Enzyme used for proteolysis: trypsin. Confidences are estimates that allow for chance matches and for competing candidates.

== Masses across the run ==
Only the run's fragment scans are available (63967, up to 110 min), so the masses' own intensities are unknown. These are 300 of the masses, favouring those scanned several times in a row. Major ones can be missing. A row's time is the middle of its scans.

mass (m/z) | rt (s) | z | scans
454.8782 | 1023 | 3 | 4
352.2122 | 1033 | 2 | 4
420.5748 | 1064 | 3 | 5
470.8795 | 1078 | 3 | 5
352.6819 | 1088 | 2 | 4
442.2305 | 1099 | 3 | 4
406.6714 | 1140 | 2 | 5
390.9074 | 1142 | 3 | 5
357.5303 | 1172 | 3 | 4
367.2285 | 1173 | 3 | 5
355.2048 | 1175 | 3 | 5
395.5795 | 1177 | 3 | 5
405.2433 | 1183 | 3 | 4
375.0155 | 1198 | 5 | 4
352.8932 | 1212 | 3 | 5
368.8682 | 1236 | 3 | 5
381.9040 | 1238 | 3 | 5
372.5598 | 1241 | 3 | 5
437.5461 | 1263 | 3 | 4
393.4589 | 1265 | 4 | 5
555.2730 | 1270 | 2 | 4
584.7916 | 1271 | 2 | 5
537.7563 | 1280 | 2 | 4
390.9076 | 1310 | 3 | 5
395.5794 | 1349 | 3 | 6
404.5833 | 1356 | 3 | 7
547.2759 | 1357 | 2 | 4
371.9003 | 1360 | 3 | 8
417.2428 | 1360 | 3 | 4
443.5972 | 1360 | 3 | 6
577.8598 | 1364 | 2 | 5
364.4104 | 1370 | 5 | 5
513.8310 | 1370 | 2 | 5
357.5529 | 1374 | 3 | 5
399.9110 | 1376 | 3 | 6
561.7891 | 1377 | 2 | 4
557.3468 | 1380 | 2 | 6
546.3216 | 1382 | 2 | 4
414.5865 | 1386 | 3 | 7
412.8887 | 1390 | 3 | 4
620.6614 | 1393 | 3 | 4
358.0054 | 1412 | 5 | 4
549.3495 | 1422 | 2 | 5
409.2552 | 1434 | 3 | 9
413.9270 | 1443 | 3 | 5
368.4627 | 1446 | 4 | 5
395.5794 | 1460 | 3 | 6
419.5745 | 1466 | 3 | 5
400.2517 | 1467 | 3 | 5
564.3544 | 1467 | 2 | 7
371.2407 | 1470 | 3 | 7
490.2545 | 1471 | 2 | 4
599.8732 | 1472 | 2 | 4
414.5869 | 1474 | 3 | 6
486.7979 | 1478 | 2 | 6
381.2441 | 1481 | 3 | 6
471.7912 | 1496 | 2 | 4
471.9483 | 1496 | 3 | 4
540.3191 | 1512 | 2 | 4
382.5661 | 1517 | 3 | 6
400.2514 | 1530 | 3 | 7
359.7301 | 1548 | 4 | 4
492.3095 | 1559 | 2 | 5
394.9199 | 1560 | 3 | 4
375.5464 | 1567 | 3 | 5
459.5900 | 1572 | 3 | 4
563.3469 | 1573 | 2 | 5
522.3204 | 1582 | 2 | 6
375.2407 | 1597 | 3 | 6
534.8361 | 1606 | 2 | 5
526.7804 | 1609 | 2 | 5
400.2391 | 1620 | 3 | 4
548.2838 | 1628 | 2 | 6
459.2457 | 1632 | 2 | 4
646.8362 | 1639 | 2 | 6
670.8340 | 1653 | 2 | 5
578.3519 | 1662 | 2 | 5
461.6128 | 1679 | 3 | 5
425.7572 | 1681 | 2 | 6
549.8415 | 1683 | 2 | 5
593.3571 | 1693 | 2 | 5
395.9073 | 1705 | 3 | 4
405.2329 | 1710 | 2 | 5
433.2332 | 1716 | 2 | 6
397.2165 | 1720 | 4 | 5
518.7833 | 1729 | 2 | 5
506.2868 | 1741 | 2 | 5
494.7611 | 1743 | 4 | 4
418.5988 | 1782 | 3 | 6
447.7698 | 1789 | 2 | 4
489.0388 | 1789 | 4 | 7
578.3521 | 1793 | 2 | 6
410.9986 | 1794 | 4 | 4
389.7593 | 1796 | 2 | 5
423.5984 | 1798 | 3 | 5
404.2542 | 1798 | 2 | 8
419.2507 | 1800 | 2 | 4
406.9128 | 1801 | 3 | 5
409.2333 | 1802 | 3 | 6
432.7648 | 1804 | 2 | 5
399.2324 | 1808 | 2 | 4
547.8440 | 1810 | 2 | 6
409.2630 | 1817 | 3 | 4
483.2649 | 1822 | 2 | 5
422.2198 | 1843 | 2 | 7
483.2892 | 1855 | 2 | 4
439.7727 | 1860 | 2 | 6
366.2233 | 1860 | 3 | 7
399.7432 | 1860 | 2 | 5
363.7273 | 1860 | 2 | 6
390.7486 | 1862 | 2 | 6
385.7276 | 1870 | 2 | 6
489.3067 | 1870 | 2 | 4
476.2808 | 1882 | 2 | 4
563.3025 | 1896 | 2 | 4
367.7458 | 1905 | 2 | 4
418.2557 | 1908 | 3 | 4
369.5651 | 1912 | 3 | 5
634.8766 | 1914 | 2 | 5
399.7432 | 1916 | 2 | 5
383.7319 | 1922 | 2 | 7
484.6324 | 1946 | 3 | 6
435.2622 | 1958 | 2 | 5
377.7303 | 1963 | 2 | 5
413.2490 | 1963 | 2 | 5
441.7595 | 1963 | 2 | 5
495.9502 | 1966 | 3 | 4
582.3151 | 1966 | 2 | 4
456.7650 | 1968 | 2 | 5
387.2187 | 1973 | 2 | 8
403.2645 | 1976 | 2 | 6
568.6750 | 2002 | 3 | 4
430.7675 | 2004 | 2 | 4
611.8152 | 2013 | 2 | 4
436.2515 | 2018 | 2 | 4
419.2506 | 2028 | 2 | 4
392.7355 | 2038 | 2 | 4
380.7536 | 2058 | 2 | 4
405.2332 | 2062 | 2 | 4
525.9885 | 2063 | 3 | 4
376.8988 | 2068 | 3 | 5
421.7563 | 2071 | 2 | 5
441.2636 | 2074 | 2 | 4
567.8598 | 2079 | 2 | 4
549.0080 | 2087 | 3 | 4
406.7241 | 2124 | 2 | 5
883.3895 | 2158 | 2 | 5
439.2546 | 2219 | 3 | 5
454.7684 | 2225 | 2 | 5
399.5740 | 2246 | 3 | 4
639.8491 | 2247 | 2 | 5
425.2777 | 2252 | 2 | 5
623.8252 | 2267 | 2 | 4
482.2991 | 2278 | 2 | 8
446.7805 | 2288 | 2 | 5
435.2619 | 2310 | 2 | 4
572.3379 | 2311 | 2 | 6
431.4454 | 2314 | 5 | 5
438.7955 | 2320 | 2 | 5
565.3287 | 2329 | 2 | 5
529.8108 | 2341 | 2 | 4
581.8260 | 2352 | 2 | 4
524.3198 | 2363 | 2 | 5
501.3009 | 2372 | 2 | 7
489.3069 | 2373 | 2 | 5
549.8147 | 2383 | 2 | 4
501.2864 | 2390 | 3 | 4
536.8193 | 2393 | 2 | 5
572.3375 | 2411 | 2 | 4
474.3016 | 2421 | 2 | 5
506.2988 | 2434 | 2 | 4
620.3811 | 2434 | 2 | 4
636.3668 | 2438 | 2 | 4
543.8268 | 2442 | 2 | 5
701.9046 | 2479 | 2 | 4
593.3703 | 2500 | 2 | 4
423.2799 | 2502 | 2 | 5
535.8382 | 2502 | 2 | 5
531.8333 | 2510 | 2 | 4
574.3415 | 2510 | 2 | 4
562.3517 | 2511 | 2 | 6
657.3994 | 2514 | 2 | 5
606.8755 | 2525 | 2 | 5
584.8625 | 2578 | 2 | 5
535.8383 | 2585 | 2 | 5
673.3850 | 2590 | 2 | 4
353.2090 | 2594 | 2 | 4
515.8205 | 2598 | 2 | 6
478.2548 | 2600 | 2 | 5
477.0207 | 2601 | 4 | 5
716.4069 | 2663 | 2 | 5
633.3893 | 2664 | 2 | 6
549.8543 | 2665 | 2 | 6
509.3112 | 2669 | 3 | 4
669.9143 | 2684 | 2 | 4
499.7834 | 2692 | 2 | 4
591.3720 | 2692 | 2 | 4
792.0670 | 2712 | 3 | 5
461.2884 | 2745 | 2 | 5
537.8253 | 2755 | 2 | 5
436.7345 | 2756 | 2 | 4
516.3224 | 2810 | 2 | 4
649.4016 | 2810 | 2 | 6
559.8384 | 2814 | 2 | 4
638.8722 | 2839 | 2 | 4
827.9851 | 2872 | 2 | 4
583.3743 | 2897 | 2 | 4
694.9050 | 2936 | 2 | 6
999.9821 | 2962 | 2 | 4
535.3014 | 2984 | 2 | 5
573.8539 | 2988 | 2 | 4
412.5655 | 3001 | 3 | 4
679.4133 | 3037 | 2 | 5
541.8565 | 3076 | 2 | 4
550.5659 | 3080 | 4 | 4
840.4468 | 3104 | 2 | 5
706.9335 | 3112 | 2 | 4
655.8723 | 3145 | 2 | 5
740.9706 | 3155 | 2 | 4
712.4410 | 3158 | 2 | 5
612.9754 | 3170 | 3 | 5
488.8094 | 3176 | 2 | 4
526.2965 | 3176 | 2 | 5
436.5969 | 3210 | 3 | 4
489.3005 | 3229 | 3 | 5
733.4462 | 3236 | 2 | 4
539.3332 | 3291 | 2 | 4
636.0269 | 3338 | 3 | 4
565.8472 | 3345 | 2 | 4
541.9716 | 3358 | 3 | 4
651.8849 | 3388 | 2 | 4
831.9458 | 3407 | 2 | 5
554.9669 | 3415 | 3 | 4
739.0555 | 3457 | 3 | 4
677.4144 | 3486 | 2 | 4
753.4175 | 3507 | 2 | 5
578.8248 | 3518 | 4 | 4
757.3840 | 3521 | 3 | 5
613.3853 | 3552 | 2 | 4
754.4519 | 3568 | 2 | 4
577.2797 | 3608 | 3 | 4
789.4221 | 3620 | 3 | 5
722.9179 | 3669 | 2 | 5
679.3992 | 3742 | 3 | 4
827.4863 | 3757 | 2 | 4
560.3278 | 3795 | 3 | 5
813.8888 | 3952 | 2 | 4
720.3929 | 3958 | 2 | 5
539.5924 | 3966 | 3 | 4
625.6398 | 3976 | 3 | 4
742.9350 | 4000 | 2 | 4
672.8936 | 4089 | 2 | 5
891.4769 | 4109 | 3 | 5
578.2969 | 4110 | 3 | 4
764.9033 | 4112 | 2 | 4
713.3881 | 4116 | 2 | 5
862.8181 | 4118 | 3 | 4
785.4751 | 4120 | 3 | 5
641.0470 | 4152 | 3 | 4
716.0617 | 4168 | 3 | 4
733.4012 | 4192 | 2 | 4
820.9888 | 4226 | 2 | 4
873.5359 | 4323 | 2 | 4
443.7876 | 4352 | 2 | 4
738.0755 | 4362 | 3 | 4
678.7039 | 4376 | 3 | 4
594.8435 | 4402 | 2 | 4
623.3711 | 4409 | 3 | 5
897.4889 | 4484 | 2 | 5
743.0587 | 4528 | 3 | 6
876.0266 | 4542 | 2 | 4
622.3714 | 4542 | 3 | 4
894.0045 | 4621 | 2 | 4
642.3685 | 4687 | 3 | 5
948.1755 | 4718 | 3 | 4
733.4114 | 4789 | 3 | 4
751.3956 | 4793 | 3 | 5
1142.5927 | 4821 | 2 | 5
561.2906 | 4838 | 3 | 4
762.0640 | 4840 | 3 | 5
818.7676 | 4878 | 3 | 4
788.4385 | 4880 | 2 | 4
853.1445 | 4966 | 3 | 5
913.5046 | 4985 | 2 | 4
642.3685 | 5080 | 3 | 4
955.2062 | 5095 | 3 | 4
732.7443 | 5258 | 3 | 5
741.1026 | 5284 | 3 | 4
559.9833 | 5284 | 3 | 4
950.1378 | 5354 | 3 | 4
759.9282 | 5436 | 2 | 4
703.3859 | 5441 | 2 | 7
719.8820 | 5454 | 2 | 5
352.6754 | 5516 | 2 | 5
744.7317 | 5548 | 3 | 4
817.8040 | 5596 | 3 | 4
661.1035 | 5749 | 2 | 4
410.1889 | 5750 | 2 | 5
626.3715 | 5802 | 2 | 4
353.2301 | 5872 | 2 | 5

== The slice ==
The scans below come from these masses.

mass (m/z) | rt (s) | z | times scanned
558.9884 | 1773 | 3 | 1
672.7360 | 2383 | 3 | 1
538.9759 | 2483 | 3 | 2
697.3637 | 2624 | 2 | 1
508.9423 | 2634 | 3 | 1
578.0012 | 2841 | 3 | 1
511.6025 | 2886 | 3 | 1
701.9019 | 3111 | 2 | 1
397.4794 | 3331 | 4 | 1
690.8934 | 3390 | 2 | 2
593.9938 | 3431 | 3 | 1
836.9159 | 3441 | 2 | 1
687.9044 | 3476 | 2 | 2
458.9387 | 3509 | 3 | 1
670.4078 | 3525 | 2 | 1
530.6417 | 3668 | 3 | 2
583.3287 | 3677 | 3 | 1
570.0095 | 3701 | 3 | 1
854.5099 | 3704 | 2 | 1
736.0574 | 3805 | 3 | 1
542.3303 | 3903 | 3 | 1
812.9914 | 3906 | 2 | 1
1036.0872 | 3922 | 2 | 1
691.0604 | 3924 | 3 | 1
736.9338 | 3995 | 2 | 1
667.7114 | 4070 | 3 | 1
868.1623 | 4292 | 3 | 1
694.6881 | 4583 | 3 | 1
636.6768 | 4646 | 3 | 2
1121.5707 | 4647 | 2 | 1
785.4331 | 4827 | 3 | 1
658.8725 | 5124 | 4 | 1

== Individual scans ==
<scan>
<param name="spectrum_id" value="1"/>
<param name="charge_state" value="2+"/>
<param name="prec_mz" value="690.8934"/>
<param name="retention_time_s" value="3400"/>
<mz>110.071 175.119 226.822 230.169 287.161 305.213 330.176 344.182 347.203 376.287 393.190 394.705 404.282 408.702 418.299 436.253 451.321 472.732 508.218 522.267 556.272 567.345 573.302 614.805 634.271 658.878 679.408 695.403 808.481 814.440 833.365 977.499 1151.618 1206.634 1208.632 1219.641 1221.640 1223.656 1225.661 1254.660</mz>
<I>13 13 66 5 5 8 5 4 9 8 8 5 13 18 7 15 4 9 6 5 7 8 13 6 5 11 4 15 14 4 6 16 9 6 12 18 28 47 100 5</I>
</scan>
Sequences that fit:
1. [+304.2071]-VYQLPEATR | near certain
Fragment annotation: 977.499 (y8), 695.403 (b3), 808.481 (b4), 573.302 (y5), 175.119 (y1), 404.282 (b1), 347.203 (y3), 376.287 (a1), 305.213 (tag ion), 567.345 (b2), 556.272 (y5-NH3), 330.176 (y3-NH3), 814.440 (y7)

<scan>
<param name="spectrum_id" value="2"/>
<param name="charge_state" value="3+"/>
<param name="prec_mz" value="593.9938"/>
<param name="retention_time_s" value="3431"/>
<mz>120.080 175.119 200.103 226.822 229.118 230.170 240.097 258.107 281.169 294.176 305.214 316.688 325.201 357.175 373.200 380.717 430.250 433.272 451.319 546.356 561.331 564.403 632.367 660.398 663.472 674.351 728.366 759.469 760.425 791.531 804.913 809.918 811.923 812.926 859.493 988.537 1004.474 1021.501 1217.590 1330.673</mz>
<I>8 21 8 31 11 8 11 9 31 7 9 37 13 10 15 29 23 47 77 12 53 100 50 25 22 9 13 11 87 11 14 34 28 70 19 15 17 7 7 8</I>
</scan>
Sequences that fit:
1. [+304.2071]-QLNVFEGERVER | near certain
Fragment annotation: 433.272 (b1), 660.398 (b3), 175.119 (y1), 1004.474 (y8-NH3), 373.200 (y6^2), 728.366 (y6-NH3), 546.356 (b2), 759.469 (b4), 674.351 (y11^2), 305.214 (tag ion), 1330.673 (y11-NH3), 120.080 (F immonium), 1217.590 (y10-NH3), 1021.501 (y8)
Further peaks fit a co-eluting peptide: [+304.2071]-QQAQVEQVLK[+304.2071], charge 3, m/z 593.69; its peaks: 451.319 (y1), 561.331 (b2), 564.403 (y2), 632.367 (b3), 663.472 (y3), 760.425 (b4), 791.531 (y4), 859.493 (b5), 988.537 (b6)

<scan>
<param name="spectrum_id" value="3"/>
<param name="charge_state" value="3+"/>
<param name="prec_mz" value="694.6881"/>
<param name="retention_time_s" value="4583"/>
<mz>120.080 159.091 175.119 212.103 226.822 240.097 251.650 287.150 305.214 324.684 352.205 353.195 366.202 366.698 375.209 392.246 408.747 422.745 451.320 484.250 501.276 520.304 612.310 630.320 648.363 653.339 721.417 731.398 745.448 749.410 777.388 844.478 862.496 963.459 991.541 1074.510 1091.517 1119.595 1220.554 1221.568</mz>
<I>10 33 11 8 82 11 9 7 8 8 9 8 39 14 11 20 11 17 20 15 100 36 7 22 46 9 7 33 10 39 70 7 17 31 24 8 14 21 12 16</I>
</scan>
Sequences that fit:
1. [+304.2071]-SQQTLEQWFEPGTAR | near certain
Fragment annotation: 501.276 (y5), 777.388 (y7), 648.363 (b3), 749.410 (b4), 520.304 (b2), 731.398 (b4-H2O), 159.091 (W immonium), 963.459 (y8), 991.541 (b6), 630.320 (y6), 1119.595 (b7), 392.246 (b1), 862.496 (b5), 484.250 (y5-NH3), 1091.517 (y9), 175.119 (y1), 120.080 (F immonium), 305.214 (tag ion), 612.310 (y6-H2O), 844.478 (b5-H2O), 721.417 (a4)

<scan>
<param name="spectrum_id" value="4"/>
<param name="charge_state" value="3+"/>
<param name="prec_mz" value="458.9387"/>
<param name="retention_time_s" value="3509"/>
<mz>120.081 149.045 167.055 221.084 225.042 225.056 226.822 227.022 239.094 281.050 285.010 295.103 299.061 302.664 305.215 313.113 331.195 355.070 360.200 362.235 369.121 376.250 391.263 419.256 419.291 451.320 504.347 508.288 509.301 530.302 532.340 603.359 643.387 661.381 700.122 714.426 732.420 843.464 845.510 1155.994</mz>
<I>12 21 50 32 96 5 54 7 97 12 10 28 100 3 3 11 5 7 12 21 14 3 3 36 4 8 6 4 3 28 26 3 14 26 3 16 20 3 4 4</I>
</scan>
Sequences that fit:
1. [+304.2071]-NIEALAVQGR | near certain
Fragment annotation: 419.256 (b1), 530.302 (y5), 661.381 (b3), 532.340 (b2), 732.420 (b4), 714.426 (y7), 643.387 (y6), 360.200 (y3), 504.347 (a2), 845.510 (b5), 391.263 (a1), 305.215 (tag ion), 843.464 (y8)

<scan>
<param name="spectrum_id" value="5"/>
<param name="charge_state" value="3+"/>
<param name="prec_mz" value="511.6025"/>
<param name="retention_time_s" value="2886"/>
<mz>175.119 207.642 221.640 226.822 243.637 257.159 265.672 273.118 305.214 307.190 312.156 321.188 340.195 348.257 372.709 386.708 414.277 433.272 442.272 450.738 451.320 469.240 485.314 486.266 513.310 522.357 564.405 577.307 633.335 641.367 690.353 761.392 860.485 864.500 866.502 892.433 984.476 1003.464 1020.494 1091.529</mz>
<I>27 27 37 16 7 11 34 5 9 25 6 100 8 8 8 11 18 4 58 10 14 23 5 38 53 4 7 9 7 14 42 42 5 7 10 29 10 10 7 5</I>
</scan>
Sequences that fit:
1. [+304.2071]-HAQMAGFPVDR | near certain
Fragment annotation: 321.188 (b3^2), 442.272 (b1), 513.310 (b2), 761.392 (y7), 690.353 (y6), 486.266 (y4), 221.640 (b1^2), 892.433 (y8), 175.119 (y1), 469.240 (y4-NH3), 414.277 (a1), 641.367 (b3), 386.708 (b4^2), 257.159 (b2^2), 450.738 (b6^2), 1003.464 (y9-NH3), 305.214 (tag ion), 633.335 (y5), 1020.494 (y9), 243.637 (y4^2), 312.156 (internal-PVD), 485.314 (a2), 273.118 (y2-NH3), 1091.529 (y10)

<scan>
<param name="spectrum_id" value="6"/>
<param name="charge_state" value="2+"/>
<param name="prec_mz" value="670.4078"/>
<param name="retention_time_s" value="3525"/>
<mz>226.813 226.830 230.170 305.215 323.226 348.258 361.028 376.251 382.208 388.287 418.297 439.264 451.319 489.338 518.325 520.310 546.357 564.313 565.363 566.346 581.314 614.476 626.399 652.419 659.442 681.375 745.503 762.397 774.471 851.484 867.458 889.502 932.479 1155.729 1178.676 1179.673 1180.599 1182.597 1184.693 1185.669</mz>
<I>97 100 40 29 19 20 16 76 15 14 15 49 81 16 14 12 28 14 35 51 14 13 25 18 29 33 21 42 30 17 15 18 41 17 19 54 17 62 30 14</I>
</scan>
Sequences that fit:
1. [+304.2071]-ALGLDDK[+304.2071] | near certain
Fragment annotation: 451.319 (y1), 376.251 (b1), 566.346 (y2), 681.375 (y3), 774.471 (b5), 305.215 (tag ion), 659.442 (b4), 546.357 (b3), 348.258 (a1), 889.502 (b6), 851.484 (y5), 489.338 (b2)

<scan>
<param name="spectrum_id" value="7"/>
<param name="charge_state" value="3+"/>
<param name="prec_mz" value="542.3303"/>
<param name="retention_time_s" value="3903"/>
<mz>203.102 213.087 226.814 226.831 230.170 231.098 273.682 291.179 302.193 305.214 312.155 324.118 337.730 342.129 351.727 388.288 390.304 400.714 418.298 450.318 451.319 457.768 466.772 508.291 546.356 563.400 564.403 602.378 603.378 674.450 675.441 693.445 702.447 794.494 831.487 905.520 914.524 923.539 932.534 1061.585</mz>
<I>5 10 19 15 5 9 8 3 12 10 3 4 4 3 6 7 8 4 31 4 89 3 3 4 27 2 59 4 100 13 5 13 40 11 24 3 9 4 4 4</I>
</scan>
Sequences that fit:
1. [+304.2071]-IQGVETELK[+304.2071] | near certain
Fragment annotation: 603.378 (b3), 451.319 (y1), 564.403 (y2), 702.447 (b4), 418.298 (b1), 546.356 (b2), 831.487 (b5), 674.450 (a4), 693.445 (y3), 794.494 (y4), 213.087 (internal-ET-H2O), 305.214 (tag ion), 914.524 (b6-H2O), 231.098 (internal-ET), 390.304 (a1), 203.102 (internal-ET-CO), 675.441 (y3-H2O), 923.539 (y5), 1061.585 (b7), 932.534 (b6), 905.520 (y5-H2O)

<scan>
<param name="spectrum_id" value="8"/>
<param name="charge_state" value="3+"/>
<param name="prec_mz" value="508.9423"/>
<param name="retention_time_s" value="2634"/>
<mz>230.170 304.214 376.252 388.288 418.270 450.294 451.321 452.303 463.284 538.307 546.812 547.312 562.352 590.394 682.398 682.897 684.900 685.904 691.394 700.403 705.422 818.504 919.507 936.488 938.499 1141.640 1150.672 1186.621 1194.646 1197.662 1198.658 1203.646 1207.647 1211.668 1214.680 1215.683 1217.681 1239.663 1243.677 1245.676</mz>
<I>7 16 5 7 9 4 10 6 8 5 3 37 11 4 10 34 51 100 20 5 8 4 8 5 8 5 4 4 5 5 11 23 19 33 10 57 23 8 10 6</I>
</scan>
Sequences that fit: not identified

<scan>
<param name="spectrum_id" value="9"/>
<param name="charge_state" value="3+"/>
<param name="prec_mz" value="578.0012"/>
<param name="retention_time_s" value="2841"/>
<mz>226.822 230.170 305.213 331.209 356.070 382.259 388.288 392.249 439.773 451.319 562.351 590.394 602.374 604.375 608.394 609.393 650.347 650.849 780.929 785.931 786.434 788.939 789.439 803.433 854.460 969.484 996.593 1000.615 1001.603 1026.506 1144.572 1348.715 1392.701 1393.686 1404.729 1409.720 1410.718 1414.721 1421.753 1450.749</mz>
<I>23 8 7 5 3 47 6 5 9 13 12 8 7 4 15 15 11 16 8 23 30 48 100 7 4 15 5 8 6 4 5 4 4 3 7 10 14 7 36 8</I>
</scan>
Sequences that fit:
1. [+304.2071]-SGLYEDGVRK[+304.2071] | near certain
Fragment annotation: 382.259 (y4^2), 969.484 (b6), 451.319 (y1), 562.351 (b3), 439.773 (y5^2), 590.394 (y2-NH3), 305.213 (tag ion), 392.249 (b1), 854.460 (b5), 1026.506 (b7)

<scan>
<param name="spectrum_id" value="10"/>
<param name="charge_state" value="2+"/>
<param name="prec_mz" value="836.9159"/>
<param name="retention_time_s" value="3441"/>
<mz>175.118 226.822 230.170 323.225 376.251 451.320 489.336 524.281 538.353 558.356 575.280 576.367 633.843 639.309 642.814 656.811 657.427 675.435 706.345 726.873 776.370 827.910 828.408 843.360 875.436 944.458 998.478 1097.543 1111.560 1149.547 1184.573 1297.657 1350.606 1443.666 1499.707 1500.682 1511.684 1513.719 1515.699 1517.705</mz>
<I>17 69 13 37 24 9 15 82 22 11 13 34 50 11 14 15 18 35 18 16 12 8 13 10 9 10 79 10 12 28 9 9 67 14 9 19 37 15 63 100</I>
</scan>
Sequences that fit:
1. [+304.2071]-GYADSVHDYVSR | near certain
Fragment annotation: 524.281 (y4), 1149.547 (b8), 706.345 (b10^2), 175.118 (y1), 656.811 (b9^2), 575.280 (b8^2), 828.408 (p-NH3^2), 776.370 (y6), 639.309 (y5), 944.458 (y8-H2O), 875.436 (y7), 827.910 (p-H2O^2)

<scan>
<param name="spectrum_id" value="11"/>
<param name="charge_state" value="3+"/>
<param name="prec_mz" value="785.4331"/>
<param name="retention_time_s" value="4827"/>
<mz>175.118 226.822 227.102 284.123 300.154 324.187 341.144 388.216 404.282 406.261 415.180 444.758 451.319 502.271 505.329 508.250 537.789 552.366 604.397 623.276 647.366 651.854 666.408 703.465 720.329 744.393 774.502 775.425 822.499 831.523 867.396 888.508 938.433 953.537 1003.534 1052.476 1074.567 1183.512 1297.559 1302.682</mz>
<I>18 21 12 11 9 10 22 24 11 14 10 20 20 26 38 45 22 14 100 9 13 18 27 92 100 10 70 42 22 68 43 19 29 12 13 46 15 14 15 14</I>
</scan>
Sequences that fit:
1. [+304.2071]-VNEQIDALDVMGVNTK[+304.2071] | near certain
Fragment annotation: 775.425 (b4), 666.408 (y3), 822.499 (y5), 451.319 (y1), 888.508 (b5), 1074.567 (b7), 1302.682 (b9), 552.366 (y2), 1003.534 (b6), 647.366 (b3), 953.537 (y6), 404.282 (b1)
Further peaks fit a co-eluting peptide: [+304.2071]-TVVVAGPENMNAFPDFADR, charge 3, m/z 785.40; its peaks: 175.118 (y1), 505.329 (b2), 508.250 (y4), 604.397 (b3), 623.276 (y5), 703.465 (b4), 720.329 (y6), 774.502 (b5), 831.523 (b6), 867.396 (y7), 938.433 (y8), 1052.476 (y9), 1183.512 (y10), 1297.559 (y11)

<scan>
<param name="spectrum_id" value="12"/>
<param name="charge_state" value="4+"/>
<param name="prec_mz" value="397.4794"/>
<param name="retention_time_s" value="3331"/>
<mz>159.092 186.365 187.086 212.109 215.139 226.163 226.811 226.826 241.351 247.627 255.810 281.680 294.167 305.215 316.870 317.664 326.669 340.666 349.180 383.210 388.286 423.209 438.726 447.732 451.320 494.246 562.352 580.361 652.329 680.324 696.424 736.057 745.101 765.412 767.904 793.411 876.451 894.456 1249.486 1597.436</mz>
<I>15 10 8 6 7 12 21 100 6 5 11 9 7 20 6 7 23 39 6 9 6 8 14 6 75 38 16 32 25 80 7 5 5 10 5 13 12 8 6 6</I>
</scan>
Sequences that fit:
1. RHEAWITLEK[+304.2071] | near certain
Fragment annotation: 680.324 (b5), 451.320 (y1), 340.666 (b5^2), 494.246 (b4), 580.361 (y2), 652.329 (a5), 305.215 (tag ion), 562.352 (y2-H2O), 159.092 (W immonium), 438.726 (b7-H2O^2), 793.411 (b6), 876.451 (b7-H2O), 226.163 (y1^2), 765.412 (a6), 281.680 (y2-H2O^2), 423.209 (b3), 894.456 (b7), 294.167 (b2), 215.139 (internal-IT), 447.732 (b7^2), 212.109 (b3^2), 247.627 (b4^2)

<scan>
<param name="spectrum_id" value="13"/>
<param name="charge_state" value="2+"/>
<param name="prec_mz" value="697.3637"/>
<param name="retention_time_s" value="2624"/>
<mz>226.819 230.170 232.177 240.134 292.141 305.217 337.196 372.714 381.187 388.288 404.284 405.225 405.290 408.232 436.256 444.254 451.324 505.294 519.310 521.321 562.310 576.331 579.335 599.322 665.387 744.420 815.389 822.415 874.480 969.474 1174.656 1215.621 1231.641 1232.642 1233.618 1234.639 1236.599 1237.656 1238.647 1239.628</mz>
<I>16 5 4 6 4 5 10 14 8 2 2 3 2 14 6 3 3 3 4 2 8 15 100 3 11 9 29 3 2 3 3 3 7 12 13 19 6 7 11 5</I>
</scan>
Sequences that fit:
1. [+304.2071]-MYTDPGHIR | very likely
Fragment annotation: 579.335 (y5), 815.389 (b4), 408.232 (y3-NH3), 562.310 (y5-NH3), 436.256 (b1), 305.217 (tag ion), 292.141 (internal-PGH), 969.474 (b6), 405.225 (internal-PGHI), 599.322 (b2)

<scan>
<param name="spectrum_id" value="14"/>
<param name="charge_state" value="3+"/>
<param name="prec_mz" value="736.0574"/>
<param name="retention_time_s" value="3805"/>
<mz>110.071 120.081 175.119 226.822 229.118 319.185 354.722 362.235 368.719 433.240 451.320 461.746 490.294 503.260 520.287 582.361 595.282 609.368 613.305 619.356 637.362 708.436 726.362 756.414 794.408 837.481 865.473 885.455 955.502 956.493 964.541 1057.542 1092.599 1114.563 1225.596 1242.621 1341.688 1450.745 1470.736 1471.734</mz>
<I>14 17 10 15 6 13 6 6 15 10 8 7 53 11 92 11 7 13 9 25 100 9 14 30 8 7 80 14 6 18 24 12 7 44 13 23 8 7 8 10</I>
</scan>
Sequences that fit:
1. [+304.2071]-GQFVEVQGTAEHVPFTR | near certain
Fragment annotation: 637.362 (b3), 520.287 (y4), 865.473 (b5), 490.294 (b2), 1114.563 (y10), 756.414 (y6), 619.356 (y5), 964.541 (b6), 1242.621 (y11), 956.493 (y8), 120.081 (F immonium), 110.071 (H immonium), 885.455 (y7), 609.368 (a3), 1225.596 (y11-NH3), 1057.542 (y9), 503.260 (y4-NH3), 175.119 (y1), 1471.734 (y13 isotope), 613.305 (y11-NH3^2), 794.408 (b12^2), 1341.688 (y12), 1470.736 (y13), 1450.745 (b11), 837.481 (a5), 1092.599 (b7), 362.235 (b1), 229.118 (internal-VE)

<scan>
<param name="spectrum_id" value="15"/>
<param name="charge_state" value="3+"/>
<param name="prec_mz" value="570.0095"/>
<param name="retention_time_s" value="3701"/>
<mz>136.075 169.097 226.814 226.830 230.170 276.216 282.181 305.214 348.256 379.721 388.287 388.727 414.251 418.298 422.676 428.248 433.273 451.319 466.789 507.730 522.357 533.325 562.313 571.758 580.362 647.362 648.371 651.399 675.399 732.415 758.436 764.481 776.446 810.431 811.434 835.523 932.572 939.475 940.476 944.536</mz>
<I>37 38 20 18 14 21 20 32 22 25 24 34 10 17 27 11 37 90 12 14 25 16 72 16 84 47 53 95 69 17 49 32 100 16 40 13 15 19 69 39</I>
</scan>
Sequences that fit:
1. [+304.2071]-QELTPALAEK[+304.2071] | near certain
Fragment annotation: 776.446 (b4), 651.399 (y3), 451.319 (y1), 580.362 (y2), 562.313 (b2), 675.399 (b3), 758.436 (b4-H2O), 944.536 (b6), 169.097 (internal-PA), 433.273 (b1), 305.214 (tag ion), 764.481 (y4), 282.181 (internal-PAL), 932.572 (y6), 835.523 (y5), 466.789 (y6^2)

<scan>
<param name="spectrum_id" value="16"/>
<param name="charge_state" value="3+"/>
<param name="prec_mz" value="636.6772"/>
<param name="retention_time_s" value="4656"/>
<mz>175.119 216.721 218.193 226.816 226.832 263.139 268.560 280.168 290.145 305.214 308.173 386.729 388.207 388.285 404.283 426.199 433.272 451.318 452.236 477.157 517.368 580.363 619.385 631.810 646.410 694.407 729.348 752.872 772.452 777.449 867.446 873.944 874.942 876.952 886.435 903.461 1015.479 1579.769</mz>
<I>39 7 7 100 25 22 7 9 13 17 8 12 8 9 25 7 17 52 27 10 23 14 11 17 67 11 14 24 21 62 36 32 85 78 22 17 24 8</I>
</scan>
Sequences that fit:
1. [+304.2071]-VLEMVEAGSELRDR | near certain
Fragment annotation: 646.410 (b3), 777.449 (b4), 175.119 (y1), 867.446 (b13^2), 452.236 (y8^2), 404.283 (b1), 1015.479 (y9-NH3), 752.872 (y13^2), 517.368 (b2), 886.435 (y8-NH3), 903.461 (y8), 631.810 (y11^2), 305.214 (tag ion), 290.145 (y2), 280.168 (y4^2), 388.207 (y6^2)

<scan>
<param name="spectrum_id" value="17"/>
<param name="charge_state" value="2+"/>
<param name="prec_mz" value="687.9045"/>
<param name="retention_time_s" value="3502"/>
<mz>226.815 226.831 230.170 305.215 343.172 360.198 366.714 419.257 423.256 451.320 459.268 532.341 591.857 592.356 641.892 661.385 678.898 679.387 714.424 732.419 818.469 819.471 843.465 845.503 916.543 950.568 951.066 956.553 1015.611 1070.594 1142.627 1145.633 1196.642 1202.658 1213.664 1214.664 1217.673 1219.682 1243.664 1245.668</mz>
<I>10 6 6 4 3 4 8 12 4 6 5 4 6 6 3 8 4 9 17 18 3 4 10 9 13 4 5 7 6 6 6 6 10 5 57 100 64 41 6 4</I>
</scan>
The same neutral mass as scan 4, at another charge and at about the same time. Recurring here: that scan's b1, b2, b3, b4, b5, y3, y7 and y8.
Sequences that fit:
1. [+304.2071]-NIEALAVQGR | near certain
Fragment annotation: 732.419 (b4), 714.424 (y7), 916.543 (b6), 419.257 (b1), 843.465 (y8), 845.503 (b5), 679.387 (p-NH3^2), 661.385 (b3), 956.553 (y9), 1015.611 (b7), 459.268 (y4), 532.341 (b2), 678.898 (p-H2O^2), 305.215 (tag ion), 360.198 (y3), 343.172 (y3-NH3)

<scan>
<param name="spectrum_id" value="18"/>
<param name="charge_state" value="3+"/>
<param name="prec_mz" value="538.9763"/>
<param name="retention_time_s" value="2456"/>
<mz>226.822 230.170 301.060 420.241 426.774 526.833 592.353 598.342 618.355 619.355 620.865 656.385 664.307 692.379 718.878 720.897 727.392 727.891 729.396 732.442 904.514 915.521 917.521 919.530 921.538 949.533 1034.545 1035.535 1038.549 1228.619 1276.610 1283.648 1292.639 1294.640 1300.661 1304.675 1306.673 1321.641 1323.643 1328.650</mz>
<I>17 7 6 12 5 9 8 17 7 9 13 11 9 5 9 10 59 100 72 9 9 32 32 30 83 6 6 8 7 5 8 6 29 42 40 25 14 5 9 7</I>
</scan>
Sequences that fit:
1. [+304.2071]-DK[+304.2071]VTMGAER | very likely
Fragment annotation: 598.342 (y8^2), 620.865 (b6^2), 420.241 (b1), 656.385 (b7^2), 720.897 (b8^2), 664.307 (y6), 526.833 (b4^2), 592.353 (b5^2), 426.774 (b2^2)

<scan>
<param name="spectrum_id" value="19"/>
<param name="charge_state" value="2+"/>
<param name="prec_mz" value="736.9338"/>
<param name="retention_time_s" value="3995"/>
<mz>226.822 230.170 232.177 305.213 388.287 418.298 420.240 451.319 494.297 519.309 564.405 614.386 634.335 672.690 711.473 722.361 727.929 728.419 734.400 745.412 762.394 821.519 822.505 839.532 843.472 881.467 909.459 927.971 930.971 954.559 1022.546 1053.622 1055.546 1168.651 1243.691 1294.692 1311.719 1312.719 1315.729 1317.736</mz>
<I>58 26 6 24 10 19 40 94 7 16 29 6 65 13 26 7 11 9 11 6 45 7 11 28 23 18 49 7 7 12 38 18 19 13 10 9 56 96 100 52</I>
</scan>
Sequences that fit:
1. [+304.2071]-DVDQFIK[+304.2071] | near certain
Fragment annotation: 451.319 (y1), 634.335 (b3), 909.459 (b5), 762.394 (b4), 420.240 (b1), 1022.546 (b6), 564.405 (y2), 839.532 (y4), 711.473 (y3), 305.213 (tag ion), 1053.622 (y6), 881.467 (a5), 519.309 (b2), 954.559 (y5), 734.400 (a4), 822.505 (y4-NH3), 727.929 (p-H2O^2), 728.419 (p-NH3^2), 821.519 (y4-H2O)

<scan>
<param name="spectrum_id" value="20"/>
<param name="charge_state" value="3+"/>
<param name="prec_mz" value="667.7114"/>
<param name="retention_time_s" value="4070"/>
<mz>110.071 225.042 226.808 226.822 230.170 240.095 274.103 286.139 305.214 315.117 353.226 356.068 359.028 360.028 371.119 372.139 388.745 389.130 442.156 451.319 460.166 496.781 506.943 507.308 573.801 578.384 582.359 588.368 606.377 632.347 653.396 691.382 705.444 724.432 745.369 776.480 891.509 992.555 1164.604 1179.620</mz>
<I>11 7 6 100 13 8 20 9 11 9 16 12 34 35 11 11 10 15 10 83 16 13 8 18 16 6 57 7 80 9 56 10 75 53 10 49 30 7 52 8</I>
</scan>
Sequences that fit:
1. [+304.2071]-TTVVADTGDIAAMK[+304.2071] | near certain
Fragment annotation: 451.319 (y1), 606.377 (b3), 705.444 (b4), 582.359 (y2), 653.396 (y3), 724.432 (y4), 1164.604 (b9), 776.480 (b5), 891.509 (b6), 274.103 (internal-DTG), 507.308 (b2), 389.130 (internal-DTGD), 305.214 (tag ion), 286.139 (internal-VAD), 992.555 (b7), 588.368 (b3-H2O), 578.384 (a3)

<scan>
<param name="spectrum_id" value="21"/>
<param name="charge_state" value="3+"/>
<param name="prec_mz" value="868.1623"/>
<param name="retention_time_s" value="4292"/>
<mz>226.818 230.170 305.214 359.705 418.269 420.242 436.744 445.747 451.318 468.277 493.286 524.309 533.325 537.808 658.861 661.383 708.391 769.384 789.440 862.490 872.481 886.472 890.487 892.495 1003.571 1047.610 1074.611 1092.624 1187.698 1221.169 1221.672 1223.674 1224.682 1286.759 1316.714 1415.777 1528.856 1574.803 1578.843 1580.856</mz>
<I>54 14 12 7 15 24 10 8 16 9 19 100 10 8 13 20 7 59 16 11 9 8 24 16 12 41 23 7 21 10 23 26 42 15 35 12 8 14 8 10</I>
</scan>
Sequences that fit:
1. [+304.2071]-DLQGATLAIVPGDPDRVEK[+304.2071] | near certain
Fragment annotation: 524.309 (y6^2), 1047.610 (y6), 1316.714 (y9), 890.487 (b6), 420.242 (b1), 1074.611 (b8), 1187.698 (b9), 661.383 (b3), 789.440 (b5), 451.318 (y1), 418.269 (y4^2), 1286.759 (b10), 658.861 (y9^2), 1415.777 (y10), 305.214 (tag ion), 1003.571 (b7), 862.490 (p-NH3^3), 533.325 (b2), 872.481 (b6-H2O), 1528.856 (y11), 708.391 (y10^2)

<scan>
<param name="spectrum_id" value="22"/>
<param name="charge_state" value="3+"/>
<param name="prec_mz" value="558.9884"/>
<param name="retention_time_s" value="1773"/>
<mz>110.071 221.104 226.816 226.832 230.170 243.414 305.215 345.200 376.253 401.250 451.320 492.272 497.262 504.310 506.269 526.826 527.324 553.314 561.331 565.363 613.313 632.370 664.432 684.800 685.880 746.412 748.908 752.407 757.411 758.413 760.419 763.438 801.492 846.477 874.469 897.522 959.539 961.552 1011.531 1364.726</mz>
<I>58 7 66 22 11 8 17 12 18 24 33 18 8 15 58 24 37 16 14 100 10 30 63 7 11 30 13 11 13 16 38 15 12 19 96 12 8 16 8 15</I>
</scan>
Sequences that fit:
1. [+304.2071]-AQGAGGQHVNK[+304.2071] | near certain
Fragment annotation: 565.363 (y2), 874.469 (b7), 664.432 (y3), 110.071 (H immonium), 506.269 (b8^2), 451.320 (y1), 746.412 (b6), 632.370 (b4), 401.250 (y4^2), 846.477 (a7), 376.253 (b1), 305.215 (tag ion), 553.314 (p-NH3^3), 504.310 (b2), 561.331 (b3), 801.492 (y4), 497.262 (b8-H2O^2), 1011.531 (b8)

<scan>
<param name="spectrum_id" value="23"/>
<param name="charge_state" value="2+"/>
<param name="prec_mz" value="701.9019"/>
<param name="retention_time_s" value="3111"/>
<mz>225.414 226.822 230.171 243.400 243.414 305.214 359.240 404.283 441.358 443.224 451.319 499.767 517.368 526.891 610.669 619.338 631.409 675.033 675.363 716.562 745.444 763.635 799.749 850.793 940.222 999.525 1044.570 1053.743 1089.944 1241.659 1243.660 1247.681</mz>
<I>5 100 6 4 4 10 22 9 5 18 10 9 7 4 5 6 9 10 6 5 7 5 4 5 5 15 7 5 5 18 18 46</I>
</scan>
Sequences that fit:
1. [+304.2071]-VLNNSPDIAR | near certain
Fragment annotation: 359.240 (y3), 999.525 (y9), 305.214 (tag ion), 631.409 (b3), 404.283 (b1), 745.444 (b4), 517.368 (b2), 1044.570 (b7)

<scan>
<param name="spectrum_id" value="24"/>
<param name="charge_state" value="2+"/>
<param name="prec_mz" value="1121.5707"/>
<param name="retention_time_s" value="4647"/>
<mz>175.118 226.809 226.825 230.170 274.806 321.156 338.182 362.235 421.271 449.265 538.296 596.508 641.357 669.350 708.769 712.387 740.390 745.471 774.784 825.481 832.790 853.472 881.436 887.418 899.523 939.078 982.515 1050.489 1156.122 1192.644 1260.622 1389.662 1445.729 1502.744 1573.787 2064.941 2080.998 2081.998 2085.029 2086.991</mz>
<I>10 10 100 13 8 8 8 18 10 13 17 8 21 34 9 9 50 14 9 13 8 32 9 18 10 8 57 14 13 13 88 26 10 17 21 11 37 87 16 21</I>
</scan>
Sequences that fit:
1. [+304.2071]-GSGYAIEPLYGYETVYR | near certain
Fragment annotation: 1260.622 (y10), 982.515 (b7), 740.390 (b5), 669.350 (b4), 853.472 (b6), 1389.662 (y11), 1573.787 (y13), 641.357 (a4), 362.235 (b1), 887.418 (y7), 1502.744 (y12), 538.296 (y4), 1050.489 (y8), 1192.644 (b9), 825.481 (a6), 449.265 (b2), 175.118 (y1), 421.271 (a2), 338.182 (y2), 321.156 (y2-NH3)

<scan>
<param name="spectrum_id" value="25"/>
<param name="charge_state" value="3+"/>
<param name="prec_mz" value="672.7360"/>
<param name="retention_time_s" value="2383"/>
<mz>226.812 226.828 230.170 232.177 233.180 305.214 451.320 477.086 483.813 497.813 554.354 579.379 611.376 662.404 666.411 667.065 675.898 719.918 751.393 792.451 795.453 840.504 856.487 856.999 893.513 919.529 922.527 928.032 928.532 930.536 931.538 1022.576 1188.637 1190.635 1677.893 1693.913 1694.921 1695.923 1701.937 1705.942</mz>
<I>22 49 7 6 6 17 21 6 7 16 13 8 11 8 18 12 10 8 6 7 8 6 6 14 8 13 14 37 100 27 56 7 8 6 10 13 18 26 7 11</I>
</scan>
Sequences that fit:
1. [+304.2071]-QK[+304.2071]EINESQK[+304.2071] | near certain
Fragment annotation: 451.320 (y1), 666.411 (y3), 305.214 (tag ion), 497.813 (b3^2), 554.354 (b4^2), 667.065 (p-NH3^3), 611.376 (b5^2), 675.898 (b6^2), 795.453 (y4), 579.379 (y2), 1022.576 (y6)

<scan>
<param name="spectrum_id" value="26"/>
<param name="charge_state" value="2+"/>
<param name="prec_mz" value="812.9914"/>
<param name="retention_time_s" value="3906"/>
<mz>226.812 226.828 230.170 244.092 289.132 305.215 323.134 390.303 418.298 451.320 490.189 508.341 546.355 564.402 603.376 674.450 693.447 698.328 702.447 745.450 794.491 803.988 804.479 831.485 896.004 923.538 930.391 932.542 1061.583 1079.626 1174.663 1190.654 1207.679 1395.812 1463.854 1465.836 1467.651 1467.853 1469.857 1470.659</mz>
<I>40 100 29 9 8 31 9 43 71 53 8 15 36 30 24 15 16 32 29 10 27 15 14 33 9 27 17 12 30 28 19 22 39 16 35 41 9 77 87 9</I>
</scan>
The same neutral mass as scan 7, at another charge and at about the same time. Recurring here: that scan's b5, b6, b7, y1, y2, y3, y4 and y5.
Sequences that fit:
1. [+304.2071]-IQGVETELK[+304.2071] | near certain
Fragment annotation: 418.298 (b1), 451.320 (y1), 390.303 (a1), 1207.679 (y8), 546.355 (b2), 831.485 (b5), 305.215 (tag ion), 1061.583 (b7), 564.402 (y2), 702.447 (b4), 1079.626 (y7), 923.538 (y5), 794.491 (y4), 603.376 (b3), 1190.654 (y8-NH3), 1174.663 (b8), 693.447 (y3), 674.450 (a4), 803.988 (p-H2O^2), 804.479 (p-NH3^2), 932.542 (b6)

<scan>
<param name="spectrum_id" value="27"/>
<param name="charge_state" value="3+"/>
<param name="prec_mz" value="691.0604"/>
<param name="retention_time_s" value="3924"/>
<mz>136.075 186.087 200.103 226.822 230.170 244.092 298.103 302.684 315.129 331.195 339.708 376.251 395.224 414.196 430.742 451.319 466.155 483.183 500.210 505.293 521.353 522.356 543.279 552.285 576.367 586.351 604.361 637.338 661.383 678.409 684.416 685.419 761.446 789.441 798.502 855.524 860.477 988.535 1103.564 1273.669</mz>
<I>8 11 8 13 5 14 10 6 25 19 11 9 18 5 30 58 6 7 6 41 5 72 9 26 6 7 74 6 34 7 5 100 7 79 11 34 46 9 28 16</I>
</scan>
Sequences that fit:
1. [+304.2071]-AEVGQAQDLGIYAK[+304.2071] | near certain
Fragment annotation: 685.419 (y3), 789.441 (b5), 604.361 (b3), 522.356 (y2), 451.319 (y1), 860.477 (b6), 505.293 (b2), 661.383 (b4), 855.524 (y5), 1103.564 (b8), 315.129 (internal-AQD), 1273.669 (b10), 244.092 (internal-QD), 798.502 (y4), 186.087 (internal-GQ), 376.251 (b1), 988.535 (b7), 200.103 (internal-QA), 136.075 (Y immonium), 586.351 (b3-H2O), 761.446 (a5), 576.367 (a3), 414.196 (internal-EVGQ)

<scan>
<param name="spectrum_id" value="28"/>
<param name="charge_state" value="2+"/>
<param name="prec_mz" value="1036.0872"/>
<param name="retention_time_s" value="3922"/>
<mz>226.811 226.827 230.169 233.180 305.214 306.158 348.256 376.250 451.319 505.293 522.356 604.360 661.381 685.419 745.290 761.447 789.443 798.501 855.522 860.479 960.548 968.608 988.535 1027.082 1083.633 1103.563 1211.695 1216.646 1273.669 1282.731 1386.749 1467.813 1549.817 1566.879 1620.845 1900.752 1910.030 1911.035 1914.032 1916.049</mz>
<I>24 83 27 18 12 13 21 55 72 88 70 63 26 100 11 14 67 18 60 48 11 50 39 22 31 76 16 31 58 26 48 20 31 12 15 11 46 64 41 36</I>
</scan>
The same neutral mass as scan 27, at another charge and at about the same time. The peaks in common include scan 27's b7, b8, b10, y1, y2, y3, y4 and y5.
Sequences that fit:
1. [+304.2071]-AEVGQAQDLGIYAK[+304.2071] | near certain
Fragment annotation: 685.419 (y3), 505.293 (b2), 1103.563 (b8), 451.319 (y1), 522.356 (y2), 789.443 (b5), 604.360 (b3), 855.522 (y5), 1273.669 (b10), 376.250 (b1), 968.608 (y6), 1386.749 (b11), 860.479 (b6), 988.535 (b7), 1549.817 (b12), 1083.633 (y7), 1216.646 (b9), 661.381 (b4), 1282.731 (y9), 1027.082 (p-H2O^2), 348.256 (a1), 1467.813 (y11), 798.501 (y4), 1211.695 (y8), 1620.845 (b13), 761.447 (a5), 305.214 (tag ion), 1566.879 (y12)

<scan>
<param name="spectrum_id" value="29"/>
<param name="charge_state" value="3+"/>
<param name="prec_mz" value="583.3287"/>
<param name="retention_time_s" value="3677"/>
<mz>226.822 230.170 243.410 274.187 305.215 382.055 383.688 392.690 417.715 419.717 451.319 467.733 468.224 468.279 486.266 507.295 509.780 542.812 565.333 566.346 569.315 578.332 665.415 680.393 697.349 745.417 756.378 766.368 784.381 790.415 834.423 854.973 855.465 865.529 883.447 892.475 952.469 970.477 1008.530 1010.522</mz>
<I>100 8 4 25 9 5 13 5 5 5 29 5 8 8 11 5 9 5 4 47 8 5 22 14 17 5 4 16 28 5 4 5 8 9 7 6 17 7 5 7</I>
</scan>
Sequences that fit:
1. [+304.2071]-YDNSVSLVDK[+304.2071] | near certain
Fragment annotation: 566.346 (y2), 451.319 (y1), 784.381 (b4), 665.415 (y3), 952.469 (b6-H2O), 697.349 (b3), 766.368 (b4-H2O), 305.215 (tag ion), 865.529 (y5), 468.279 (b1), 970.477 (b6), 883.447 (b5)

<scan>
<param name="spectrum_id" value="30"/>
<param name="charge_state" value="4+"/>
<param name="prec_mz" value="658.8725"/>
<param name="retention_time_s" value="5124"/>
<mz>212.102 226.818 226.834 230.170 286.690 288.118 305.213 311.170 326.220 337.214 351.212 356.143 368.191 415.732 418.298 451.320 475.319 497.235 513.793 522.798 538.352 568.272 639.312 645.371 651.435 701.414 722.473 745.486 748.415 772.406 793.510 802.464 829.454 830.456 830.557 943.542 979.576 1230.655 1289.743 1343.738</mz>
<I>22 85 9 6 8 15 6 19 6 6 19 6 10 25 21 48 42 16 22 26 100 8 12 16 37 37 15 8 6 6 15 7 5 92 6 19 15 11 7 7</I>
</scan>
Sequences that fit:
1. [+304.2071]-LGPEEITADIPNVGEAALSK[+304.2071] | near certain
Fragment annotation: 538.352 (y2), 830.456 (b5), 451.320 (y1), 475.319 (b2), 651.435 (y3), 701.414 (b4), 212.102 (internal-PN), 418.298 (b1), 943.542 (b6), 311.170 (internal-PNV), 645.371 (y10^2), 497.235 (internal-PNVGE), 793.510 (y5), 722.473 (y4), 288.118 (internal-TAD), 979.576 (y7), 1230.655 (b9), 368.191 (internal-PNVG), 568.272 (internal-PNVGEA), 1289.743 (y10), 1343.738 (b10), 802.464 (a5), 305.213 (tag ion), 326.220 (y3^2), 356.143 (internal-PEE)

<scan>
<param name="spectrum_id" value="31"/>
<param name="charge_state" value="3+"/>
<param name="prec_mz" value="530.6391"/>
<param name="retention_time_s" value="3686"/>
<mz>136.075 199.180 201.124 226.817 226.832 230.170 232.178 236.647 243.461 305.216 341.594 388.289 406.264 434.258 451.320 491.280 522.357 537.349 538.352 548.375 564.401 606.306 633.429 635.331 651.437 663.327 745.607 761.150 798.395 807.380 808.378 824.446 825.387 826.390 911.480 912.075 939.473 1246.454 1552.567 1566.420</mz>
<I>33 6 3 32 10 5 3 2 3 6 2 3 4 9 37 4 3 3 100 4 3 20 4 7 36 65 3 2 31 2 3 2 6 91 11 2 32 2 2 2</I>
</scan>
Sequences that fit:
1. [+304.2071]-EGN[+0.9840]GYLLSK[+304.2071] | near certain
Fragment annotation: 538.352 (y2), 826.390 (b5), 663.327 (b4), 451.320 (y1), 651.437 (y3), 136.075 (Y immonium), 939.473 (b6), 798.395 (a5), 606.306 (b3), 911.480 (a6), 434.258 (b1), 635.331 (a4), 305.216 (tag ion), 491.280 (b2), 633.429 (y3-H2O), 406.264 (a1), 808.378 (b5-H2O), 201.124 (internal-LS)

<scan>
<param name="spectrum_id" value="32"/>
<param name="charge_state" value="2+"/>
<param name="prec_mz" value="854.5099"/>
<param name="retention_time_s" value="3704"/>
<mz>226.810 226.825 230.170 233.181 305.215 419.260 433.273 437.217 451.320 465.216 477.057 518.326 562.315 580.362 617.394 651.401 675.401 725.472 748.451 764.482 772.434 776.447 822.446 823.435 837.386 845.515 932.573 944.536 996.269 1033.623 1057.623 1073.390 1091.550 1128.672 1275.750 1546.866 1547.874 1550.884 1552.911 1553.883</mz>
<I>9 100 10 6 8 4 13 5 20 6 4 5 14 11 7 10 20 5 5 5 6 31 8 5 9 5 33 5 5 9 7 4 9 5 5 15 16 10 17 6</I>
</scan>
Same neutral mass as scan 15, at another charge and at about the same time. Shared peaks include scan 15's b3, b4, b6, y1, y2, y3, y4 and y6.
Sequences that fit:
1. [+304.2071]-QELTPALAEK[+304.2071] | near certain
Fragment annotation: 932.573 (y6), 776.447 (b4), 451.320 (y1), 675.401 (b3), 562.315 (b2), 433.273 (b1), 580.362 (y2), 651.401 (y3), 1033.623 (y7), 305.215 (tag ion), 1057.623 (b7), 944.536 (b6), 748.451 (a4), 1275.750 (y9), 764.482 (y4)

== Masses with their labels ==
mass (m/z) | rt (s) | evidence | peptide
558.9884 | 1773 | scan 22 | [+304.2071]-AQGAGGQHVNK[+304.2071]
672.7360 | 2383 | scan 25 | [+304.2071]-QK[+304.2071]EINESQK[+304.2071]
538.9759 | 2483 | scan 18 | [+304.2071]-DK[+304.2071]VTMGAER
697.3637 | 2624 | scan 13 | [+304.2071]-MYTDPGHIR
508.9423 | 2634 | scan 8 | unknown
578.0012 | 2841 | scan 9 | [+304.2071]-SGLYEDGVRK[+304.2071]
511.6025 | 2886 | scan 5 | [+304.2071]-HAQMAGFPVDR
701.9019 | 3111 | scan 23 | [+304.2071]-VLNNSPDIAR
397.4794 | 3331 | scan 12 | RHEAWITLEK[+304.2071]
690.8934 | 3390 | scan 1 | [+304.2071]-VYQLPEATR
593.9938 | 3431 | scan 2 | [+304.2071]-QLNVFEGERVER
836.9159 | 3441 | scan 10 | [+304.2071]-GYADSVHDYVSR
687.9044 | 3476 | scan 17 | [+304.2071]-NIEALAVQGR
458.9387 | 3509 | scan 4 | [+304.2071]-NIEALAVQGR
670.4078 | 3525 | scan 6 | [+304.2071]-ALGLDDK[+304.2071]
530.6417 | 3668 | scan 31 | [+304.2071]-EGN[+0.9840]GYLLSK[+304.2071]
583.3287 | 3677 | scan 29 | [+304.2071]-YDNSVSLVDK[+304.2071]
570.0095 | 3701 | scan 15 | [+304.2071]-QELTPALAEK[+304.2071]
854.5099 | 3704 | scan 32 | [+304.2071]-QELTPALAEK[+304.2071]
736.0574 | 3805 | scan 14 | [+304.2071]-GQFVEVQGTAEHVPFTR
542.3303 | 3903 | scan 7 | [+304.2071]-IQGVETELK[+304.2071]
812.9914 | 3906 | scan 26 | [+304.2071]-IQGVETELK[+304.2071]
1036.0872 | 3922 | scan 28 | [+304.2071]-AEVGQAQDLGIYAK[+304.2071]
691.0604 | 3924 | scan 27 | [+304.2071]-AEVGQAQDLGIYAK[+304.2071]
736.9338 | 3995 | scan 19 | [+304.2071]-DVDQFIK[+304.2071]
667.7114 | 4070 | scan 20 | [+304.2071]-TTVVADTGDIAAMK[+304.2071]
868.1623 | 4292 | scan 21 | [+304.2071]-DLQGATLAIVPGDPDRVEK[+304.2071]
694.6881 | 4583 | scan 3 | [+304.2071]-SQQTLEQWFEPGTAR
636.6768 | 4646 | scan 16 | [+304.2071]-VLEMVEAGSELRDR
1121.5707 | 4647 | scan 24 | [+304.2071]-GSGYAIEPLYGYETVYR
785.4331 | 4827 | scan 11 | [+304.2071]-VNEQIDALDVMGVNTK[+304.2071]
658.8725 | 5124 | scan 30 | [+304.2071]-LGPEEITADIPNVGEAALSK[+304.2071]